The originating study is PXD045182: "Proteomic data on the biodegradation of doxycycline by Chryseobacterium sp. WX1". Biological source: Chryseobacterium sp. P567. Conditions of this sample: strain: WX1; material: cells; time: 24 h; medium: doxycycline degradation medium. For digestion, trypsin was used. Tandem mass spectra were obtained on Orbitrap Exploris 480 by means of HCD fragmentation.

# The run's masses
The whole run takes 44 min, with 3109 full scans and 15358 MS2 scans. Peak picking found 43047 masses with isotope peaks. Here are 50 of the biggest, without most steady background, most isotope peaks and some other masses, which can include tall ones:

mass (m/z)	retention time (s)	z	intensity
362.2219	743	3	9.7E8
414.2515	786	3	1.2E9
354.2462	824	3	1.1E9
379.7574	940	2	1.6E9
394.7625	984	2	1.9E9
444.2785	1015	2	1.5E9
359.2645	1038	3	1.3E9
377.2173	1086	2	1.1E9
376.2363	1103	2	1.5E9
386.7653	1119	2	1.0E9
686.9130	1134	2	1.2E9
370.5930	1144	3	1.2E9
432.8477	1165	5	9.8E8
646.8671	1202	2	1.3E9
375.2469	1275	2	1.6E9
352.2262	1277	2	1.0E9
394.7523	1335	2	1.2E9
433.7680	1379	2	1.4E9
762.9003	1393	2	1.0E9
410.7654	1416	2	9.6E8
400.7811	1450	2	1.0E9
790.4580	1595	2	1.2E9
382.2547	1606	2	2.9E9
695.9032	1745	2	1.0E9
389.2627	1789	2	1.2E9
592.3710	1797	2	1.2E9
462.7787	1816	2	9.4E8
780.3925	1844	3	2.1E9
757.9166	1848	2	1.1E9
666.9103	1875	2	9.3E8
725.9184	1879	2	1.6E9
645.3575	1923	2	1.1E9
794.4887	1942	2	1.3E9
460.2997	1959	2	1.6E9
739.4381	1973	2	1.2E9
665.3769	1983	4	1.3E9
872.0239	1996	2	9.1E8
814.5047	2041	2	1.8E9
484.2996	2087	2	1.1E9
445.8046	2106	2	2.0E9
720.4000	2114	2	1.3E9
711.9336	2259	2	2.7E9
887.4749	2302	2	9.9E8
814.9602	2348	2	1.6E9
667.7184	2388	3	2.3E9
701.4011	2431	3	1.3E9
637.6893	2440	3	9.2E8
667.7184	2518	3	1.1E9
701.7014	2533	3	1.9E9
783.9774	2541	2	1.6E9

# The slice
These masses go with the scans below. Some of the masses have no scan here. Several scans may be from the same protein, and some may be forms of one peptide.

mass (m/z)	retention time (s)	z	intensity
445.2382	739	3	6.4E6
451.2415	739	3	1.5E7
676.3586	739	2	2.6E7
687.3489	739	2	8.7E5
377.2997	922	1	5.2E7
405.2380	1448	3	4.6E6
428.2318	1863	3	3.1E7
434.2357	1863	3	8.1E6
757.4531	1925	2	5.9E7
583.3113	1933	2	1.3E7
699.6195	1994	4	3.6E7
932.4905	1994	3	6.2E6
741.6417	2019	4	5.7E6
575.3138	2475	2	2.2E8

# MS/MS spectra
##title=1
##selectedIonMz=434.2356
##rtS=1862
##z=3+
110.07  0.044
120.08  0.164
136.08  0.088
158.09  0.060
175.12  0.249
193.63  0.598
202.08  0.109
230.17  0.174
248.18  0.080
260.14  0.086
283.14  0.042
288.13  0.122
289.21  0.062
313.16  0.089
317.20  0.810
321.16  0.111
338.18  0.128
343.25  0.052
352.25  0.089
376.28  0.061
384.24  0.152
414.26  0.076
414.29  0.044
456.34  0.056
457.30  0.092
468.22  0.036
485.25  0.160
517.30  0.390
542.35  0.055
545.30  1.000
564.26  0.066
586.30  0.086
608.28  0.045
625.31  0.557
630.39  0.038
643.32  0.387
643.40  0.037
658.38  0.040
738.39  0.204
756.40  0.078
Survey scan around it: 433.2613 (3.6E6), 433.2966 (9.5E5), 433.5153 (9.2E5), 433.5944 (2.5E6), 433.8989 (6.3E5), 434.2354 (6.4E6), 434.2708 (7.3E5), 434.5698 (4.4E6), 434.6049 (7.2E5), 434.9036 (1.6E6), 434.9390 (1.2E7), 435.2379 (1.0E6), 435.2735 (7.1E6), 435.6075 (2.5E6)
Peak annotations:
- y1, 175.12
- y2, 338.18
- y3, 485.25
- y4, 586.30
- y5, 643.32
- y6, 756.40
- b1, 317.20
- b2, 414.26
- b3, 545.30
- b4, 658.38
- y1-NH3, 158.09
- y2-NH3, 321.16
- y3-NH3, 468.22
- y5-H2O, 625.31
- y5-H2O++, 313.16
- y6-H2O, 738.39
- a1, 289.21
- a3, 517.30
- a4, 630.39
- imm(F), 120.08
- imm(Y), 136.08
- tag ion, 230.17
Candidates, best first:
- [TMT6plex]-SPMIGTFYR | 99%
Protein: Biotin carboxyl carrier protein of acetyl-CoA carboxylase (accB, A0A5R9PQ07, Chryseobacterium indologenes)

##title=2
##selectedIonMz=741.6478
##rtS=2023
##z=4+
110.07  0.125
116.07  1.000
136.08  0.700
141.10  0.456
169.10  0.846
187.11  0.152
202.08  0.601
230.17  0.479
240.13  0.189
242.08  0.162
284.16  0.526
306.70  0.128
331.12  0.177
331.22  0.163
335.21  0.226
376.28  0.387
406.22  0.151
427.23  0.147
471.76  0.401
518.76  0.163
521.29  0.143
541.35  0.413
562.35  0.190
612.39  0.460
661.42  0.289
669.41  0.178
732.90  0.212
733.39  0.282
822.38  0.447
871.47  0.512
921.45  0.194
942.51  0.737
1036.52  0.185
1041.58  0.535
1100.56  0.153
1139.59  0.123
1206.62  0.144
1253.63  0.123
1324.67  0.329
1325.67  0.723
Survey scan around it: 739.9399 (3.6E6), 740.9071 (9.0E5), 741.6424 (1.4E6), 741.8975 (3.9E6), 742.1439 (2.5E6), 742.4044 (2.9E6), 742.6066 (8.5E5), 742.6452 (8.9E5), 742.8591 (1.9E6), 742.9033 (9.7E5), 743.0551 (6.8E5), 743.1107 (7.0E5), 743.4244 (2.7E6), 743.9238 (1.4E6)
Peak annotations:
- y1, 116.07
- y2, 187.11
- y3, 284.16
- b1, 331.22
- b3, 541.35
- b4, 612.39
- b5, 669.41
- b7, 871.47
- b8, 942.51
- b9, 1041.58
- y2-H2O, 169.10
- int(AAP), 240.13
- int(AGSD), 331.12
- imm(H), 110.07
- imm(Y), 136.08
- tag ion, 230.17
Candidates, best first:
- [TMT6plex]-TPLAGSDAVYAQPAVYHTAPQAVAAPAP | 90%
Protein: a variant or close relative of Biotin carboxyl carrier protein of acetyl-CoA carboxylase (accB, A0A5R9PQ07, Chryseobacterium indologenes)

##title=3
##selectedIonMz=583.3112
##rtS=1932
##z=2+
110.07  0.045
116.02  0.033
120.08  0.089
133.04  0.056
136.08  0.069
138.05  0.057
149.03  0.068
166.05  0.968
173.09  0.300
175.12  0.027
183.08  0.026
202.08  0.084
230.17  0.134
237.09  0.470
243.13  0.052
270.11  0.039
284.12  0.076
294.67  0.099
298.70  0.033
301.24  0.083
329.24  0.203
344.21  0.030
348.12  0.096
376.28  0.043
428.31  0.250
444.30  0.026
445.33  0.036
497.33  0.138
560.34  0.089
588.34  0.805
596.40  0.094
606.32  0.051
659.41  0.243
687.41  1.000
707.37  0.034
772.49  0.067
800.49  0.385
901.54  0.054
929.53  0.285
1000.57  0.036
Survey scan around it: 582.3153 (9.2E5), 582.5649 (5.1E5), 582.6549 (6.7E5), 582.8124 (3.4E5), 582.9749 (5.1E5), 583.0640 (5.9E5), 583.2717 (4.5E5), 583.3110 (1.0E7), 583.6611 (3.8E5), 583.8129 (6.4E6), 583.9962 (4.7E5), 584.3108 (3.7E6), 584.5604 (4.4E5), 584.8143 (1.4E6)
Peak annotations:
- y1, 166.05
- y2, 237.09
- b1, 329.24
- b2, 428.31
- b3, 588.34
- b4, 687.41
- b5, 800.49
- b6, 929.53
- b7, 1000.57
- y2-CH4SO, 173.09
- y3-H2O, 348.12
- a1, 301.24
- a3, 560.34
- a4, 659.41
- a5, 772.49
- a6, 901.54
- int(IE), 243.13
- imm(C(cam)), 133.04
- tag ion, 230.17
Candidates, best first:
- [TMT6plex]-VVC[Carbamidomethyl]VIEAM[Oxidation] | 99%
Protein: Biotin carboxyl carrier protein of acetyl-CoA carboxylase (accB, A0A5R9PQ07, Chryseobacterium indologenes)

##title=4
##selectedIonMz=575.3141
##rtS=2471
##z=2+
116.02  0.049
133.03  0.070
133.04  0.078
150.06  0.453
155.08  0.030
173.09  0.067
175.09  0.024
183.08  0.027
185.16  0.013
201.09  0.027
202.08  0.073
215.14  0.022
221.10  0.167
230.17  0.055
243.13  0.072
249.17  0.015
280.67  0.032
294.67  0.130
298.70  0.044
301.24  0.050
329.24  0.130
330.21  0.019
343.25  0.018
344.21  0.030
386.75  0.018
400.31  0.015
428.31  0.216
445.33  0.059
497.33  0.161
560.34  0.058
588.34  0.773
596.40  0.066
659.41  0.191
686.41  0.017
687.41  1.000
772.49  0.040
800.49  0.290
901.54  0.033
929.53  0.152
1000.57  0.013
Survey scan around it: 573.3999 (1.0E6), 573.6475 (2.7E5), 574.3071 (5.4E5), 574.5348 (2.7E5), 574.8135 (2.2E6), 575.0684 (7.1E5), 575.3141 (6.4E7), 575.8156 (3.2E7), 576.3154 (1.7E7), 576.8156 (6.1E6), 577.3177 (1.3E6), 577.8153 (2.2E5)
Relative to scan 3, the neutral mass is about 15.99 Da lighter. The peaks in common include that scan's b1, b2, b3, b4, b5, b6 and b7. Moved by the same mass: scan 3's y1 to 150.06, y2 to 221.10.
Peak annotations:
- y1, 150.06
- y2, 221.10
- b1, 329.24
- b2, 428.31
- b3, 588.34
- b4, 687.41
- b5, 800.49
- b6, 929.53
- b7, 1000.57
- a1, 301.24
- a2, 400.31
- a3, 560.34
- a4, 659.41
- a5, 772.49
- a6, 901.54
- int(EA-CO), 173.09
- int(EA-H2O), 183.08
- int(EA), 201.09
- int(IE-CO), 215.14
- int(IE), 243.13
- imm(C(cam)), 133.04
- tag ion, 230.17
Candidates, best first:
- [TMT6plex]-VVC[Carbamidomethyl]VIEAM | 99%
Protein: Biotin carboxyl carrier protein of acetyl-CoA carboxylase (accB, A0A5R9PQ07, Chryseobacterium indologenes)

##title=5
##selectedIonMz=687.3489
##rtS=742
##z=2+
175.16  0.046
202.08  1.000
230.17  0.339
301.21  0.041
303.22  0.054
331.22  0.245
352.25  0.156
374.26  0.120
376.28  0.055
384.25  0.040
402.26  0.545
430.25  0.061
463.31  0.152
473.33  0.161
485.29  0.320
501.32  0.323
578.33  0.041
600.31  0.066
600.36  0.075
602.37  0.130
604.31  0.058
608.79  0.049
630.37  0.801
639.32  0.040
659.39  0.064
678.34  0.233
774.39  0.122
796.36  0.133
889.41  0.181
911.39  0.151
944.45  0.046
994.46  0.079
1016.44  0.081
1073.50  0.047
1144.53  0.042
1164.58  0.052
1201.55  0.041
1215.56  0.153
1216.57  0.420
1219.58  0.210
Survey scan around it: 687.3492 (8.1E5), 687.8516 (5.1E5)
Peak annotations:
- y1, 376.28
- y2, 463.31
- y3, 600.31
- y7, 944.45
- y8, 1073.50
- b1, 301.21
- b2, 430.25
- b6, 774.39
- b7, 911.39
- a2, 402.26
- precursor-H2O++, 678.34
- tag ion, 230.17
Candidates, best first:
- [TMT6plex]-AEAASDDSK[TMT6plex] with a sodium ion in place of a proton (+21.982 Da) (unlocalised) | 65%
Protein: Biotin carboxyl carrier protein of acetyl-CoA carboxylase (accB, A0A5R9PQ07, Chryseobacterium indologenes), if the peptide is right

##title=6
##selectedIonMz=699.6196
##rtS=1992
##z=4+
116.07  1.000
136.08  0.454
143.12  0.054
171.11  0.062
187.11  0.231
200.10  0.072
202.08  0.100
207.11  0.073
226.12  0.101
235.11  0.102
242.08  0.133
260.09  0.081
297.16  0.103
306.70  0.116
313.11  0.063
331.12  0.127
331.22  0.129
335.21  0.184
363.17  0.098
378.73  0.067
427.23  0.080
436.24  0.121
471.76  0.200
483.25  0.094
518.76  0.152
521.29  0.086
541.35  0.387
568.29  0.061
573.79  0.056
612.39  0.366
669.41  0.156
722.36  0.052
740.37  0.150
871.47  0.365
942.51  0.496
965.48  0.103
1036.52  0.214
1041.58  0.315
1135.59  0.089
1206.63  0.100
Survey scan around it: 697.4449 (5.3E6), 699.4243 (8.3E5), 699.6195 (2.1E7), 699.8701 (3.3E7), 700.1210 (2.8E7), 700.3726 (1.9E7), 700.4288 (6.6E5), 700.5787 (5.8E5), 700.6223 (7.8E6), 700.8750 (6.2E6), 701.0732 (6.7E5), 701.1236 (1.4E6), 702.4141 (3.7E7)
Compared with scan 2, the neutral mass is about 168.11 Da lighter. Shared peaks include that scan's b3, b4, b5, b7, b8, b9, y1 and y2.
Peak annotations:
- y1, 116.07
- y2, 187.11
- b1, 331.22
- b3, 541.35
- b4, 612.39
- b5, 669.41
- b7, 871.47
- b8, 942.51
- b9, 1041.58
- y12-H2O, 1206.63
- int(AV-CO), 143.12
- int(AV), 171.11
- int(AQ), 200.10
- int(YA-CO), 207.11
- int(QP), 226.12
- int(YA), 235.11
- int(GSD-H2O), 242.08
- int(GSD), 260.09
- int(AQP), 297.16
- int(AGSD), 331.12
- int(YAQ), 363.17
- imm(Y), 136.08
Candidates, best first:
- [TMT6plex]-TPLAGSDAVYAQPAVYHTAPQAVAAP | 90%
Protein: a variant or close relative of Biotin carboxyl carrier protein of acetyl-CoA carboxylase (accB, A0A5R9PQ07, Chryseobacterium indologenes)

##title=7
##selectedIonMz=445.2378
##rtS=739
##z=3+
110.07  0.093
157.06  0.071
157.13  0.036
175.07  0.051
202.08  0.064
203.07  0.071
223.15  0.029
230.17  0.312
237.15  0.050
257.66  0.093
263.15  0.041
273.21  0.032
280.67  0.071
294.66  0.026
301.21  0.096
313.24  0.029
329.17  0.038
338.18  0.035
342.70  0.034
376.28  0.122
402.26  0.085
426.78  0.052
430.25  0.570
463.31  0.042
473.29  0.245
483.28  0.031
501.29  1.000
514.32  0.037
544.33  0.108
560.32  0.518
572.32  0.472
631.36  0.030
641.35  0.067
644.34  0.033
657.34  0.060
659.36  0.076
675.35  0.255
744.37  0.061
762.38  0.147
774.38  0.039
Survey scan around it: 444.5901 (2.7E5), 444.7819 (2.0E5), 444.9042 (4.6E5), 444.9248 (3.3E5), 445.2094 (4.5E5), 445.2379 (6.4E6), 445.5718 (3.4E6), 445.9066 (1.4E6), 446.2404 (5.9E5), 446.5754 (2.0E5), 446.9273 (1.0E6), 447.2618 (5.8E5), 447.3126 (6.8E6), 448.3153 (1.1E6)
Peak annotations:
- y1, 376.28
- y2, 463.31
- y3, 560.32
- y3++, 280.67
- y4, 675.35
- y4++, 338.18
- y5, 762.38
- b1, 301.21
- b2, 430.25
- b3, 501.29
- b4, 572.32
- b5, 659.36
- b6, 774.38
- y2-H2O++, 223.15
- y4-H2O, 657.34
- y4-H2O++, 329.17
- y5-H2O, 744.37
- b3-H2O, 483.28
- b5-H2O, 641.35
- a1, 273.21
- a2, 402.26
- a3, 473.29
- a4, 544.33
- a5, 631.36
- int(SD-CO), 175.07
- int(SD), 203.07
- tag ion, 230.17
Candidates, best first:
- [TMT6plex]-AEAASDD[Dehydrated]SK[TMT6plex] | 75%
- [TMT6plex]-AEAASDDS[Dehydrated]K[TMT6plex] | 15%
Protein: Biotin carboxyl carrier protein of acetyl-CoA carboxylase (accB, A0A5R9PQ07, Chryseobacterium indologenes)

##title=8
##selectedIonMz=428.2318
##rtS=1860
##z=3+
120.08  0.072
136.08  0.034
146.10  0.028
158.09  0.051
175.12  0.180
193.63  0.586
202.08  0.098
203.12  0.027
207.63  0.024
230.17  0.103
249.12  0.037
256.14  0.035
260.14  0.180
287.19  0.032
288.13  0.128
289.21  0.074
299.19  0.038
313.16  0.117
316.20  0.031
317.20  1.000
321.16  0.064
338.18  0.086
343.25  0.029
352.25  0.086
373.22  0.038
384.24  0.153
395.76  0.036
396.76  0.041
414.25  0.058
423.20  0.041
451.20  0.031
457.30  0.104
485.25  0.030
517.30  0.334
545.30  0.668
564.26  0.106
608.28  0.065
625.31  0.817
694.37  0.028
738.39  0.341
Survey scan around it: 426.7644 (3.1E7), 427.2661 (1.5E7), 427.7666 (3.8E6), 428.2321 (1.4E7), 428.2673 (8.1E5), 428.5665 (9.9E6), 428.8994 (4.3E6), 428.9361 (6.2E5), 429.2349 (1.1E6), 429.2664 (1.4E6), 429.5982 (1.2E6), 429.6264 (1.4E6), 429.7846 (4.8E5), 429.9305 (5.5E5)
Against scan 1, this peptide measures about 18.01 Da lighter. The peaks in common include scan 1's b1, b2, b3, y1, y2 and y3. Shifted by that mass: scan 1's y5 to 625.31, y6 to 738.39.
Peak annotations:
- y1, 175.12
- y2, 338.18
- y3, 485.25
- y5, 625.31
- y5++, 313.16
- y6, 738.39
- b1, 317.20
- b2, 414.25
- b3, 545.30
- y1-NH3, 158.09
- y2-NH3, 321.16
- y5-NH3, 608.28
- a1, 289.21
- a3, 517.30
- int(GT[Dehydrated]F), 288.13
- int(GT[Dehydrated]FY), 451.20
- imm(F), 120.08
- imm(Y), 136.08
- tag ion, 230.17
Candidates, best first:
- [TMT6plex]-SPMIGT[Dehydrated]FYR | 90%
Protein: Biotin carboxyl carrier protein of acetyl-CoA carboxylase (accB, A0A5R9PQ07, Chryseobacterium indologenes)

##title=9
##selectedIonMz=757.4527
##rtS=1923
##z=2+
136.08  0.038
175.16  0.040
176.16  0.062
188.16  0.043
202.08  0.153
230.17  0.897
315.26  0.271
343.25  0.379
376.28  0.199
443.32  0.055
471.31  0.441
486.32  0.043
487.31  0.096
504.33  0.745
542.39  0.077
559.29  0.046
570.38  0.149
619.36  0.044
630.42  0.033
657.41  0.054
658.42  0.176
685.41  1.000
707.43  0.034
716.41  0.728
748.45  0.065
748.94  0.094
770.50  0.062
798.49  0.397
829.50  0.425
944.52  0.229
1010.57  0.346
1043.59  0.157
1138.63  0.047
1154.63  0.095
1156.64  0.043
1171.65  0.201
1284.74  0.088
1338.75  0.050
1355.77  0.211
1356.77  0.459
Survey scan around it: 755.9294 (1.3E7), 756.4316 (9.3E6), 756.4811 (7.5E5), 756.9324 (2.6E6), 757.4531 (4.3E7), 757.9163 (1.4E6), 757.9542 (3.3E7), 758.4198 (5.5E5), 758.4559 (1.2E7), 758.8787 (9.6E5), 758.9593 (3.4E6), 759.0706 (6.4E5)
Peak annotations:
- y1, 376.28
- y2, 504.33
- y3, 619.36
- y4, 716.41
- y5, 829.50
- y6, 944.52
- y7, 1043.59
- y8, 1171.65
- b1, 343.25
- b2, 471.31
- b3, 570.38
- b4, 685.41
- b5, 798.49
- b7, 1010.57
- b8, 1138.63
- y2-H2O, 486.32
- y2-NH3, 487.31
- y8-NH3, 1154.63
- a1, 315.26
- a2, 443.32
- a3, 542.39
- a4, 657.41
- a5, 770.50
- precursor-H2O++, 748.45
- precursor-NH3++, 748.94
- tag ion, 230.17
Candidates, best first:
- [TMT6plex]-IQVDLPDQK[TMT6plex] | 99%
Protein: non-specific protein-tyrosine kinase (EU348_16755, A0A411DQV5, Chryseobacterium indologenes)

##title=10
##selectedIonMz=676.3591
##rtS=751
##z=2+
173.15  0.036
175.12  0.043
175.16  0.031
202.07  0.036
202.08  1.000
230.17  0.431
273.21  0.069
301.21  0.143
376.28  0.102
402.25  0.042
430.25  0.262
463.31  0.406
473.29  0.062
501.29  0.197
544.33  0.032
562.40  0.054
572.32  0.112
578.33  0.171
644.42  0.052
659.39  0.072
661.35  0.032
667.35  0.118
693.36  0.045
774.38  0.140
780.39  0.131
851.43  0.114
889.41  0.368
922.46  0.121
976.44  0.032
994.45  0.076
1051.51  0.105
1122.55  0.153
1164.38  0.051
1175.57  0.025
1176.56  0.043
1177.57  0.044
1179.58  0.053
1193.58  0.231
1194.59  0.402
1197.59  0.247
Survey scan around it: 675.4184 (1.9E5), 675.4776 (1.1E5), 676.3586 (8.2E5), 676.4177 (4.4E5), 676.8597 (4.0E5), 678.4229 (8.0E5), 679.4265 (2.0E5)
Peak annotations:
- y1, 376.28
- y2, 463.31
- y3, 578.33
- y4, 693.36
- y5, 780.39
- y6, 851.43
- y7, 922.46
- y8, 1051.51
- b1, 301.21
- b2, 430.25
- b3, 501.29
- b4, 572.32
- b6, 774.38
- b7, 889.41
- b8, 976.44
- a1, 273.21
- a2, 402.25
- a3, 473.29
- a4, 544.33
- precursor-H2O++, 667.35
- tag ion, 230.17
Candidates, best first:
- [TMT6plex]-AEAASDDSK[TMT6plex] | 99%
Protein: Biotin carboxyl carrier protein of acetyl-CoA carboxylase (accB, A0A5R9PQ07, Chryseobacterium indologenes)

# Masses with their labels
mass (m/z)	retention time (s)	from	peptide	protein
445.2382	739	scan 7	[TMT6plex]-AEAASDD[Dehydrated]SK[TMT6plex] (site uncertain)	accB
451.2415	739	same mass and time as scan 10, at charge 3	[TMT6plex]-AEAASDDSK[TMT6plex]	accB
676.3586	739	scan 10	[TMT6plex]-AEAASDDSK[TMT6plex]	accB
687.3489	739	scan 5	[TMT6plex]-AEAASDDSK[TMT6plex] and a sodium ion in place of a proton (+21.982 Da), position not fixed by the fragments (uncertain)	accB, if the peptide is right
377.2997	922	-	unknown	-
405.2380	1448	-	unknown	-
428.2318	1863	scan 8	[TMT6plex]-SPMIGT[Dehydrated]FYR	accB
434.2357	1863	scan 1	[TMT6plex]-SPMIGTFYR	accB
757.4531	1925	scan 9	[TMT6plex]-IQVDLPDQK[TMT6plex]	non-specific protein-tyrosine kinase (A0A411DQV5)
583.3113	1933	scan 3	[TMT6plex]-VVC[Carbamidomethyl]VIEAM[Oxidation]	accB
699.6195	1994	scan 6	[TMT6plex]-TPLAGSDAVYAQPAVYHTAPQAVAAP	a variant or close relative of accB
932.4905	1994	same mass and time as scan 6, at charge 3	[TMT6plex]-TPLAGSDAVYAQPAVYHTAPQAVAAP	a variant or close relative of accB
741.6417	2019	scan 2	[TMT6plex]-TPLAGSDAVYAQPAVYHTAPQAVAAPAP	a variant or close relative of accB
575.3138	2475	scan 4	[TMT6plex]-VVC[Carbamidomethyl]VIEAM	accB

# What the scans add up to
- Scans 1, 2, 3, 4, 6, 7, 8 and 10: 5 peptides of Biotin carboxyl carrier protein of acetyl-CoA carboxylase (accB, A0A5R9PQ07, Chryseobacterium indologenes) or of its close relatives. Scan 5 may belong here too.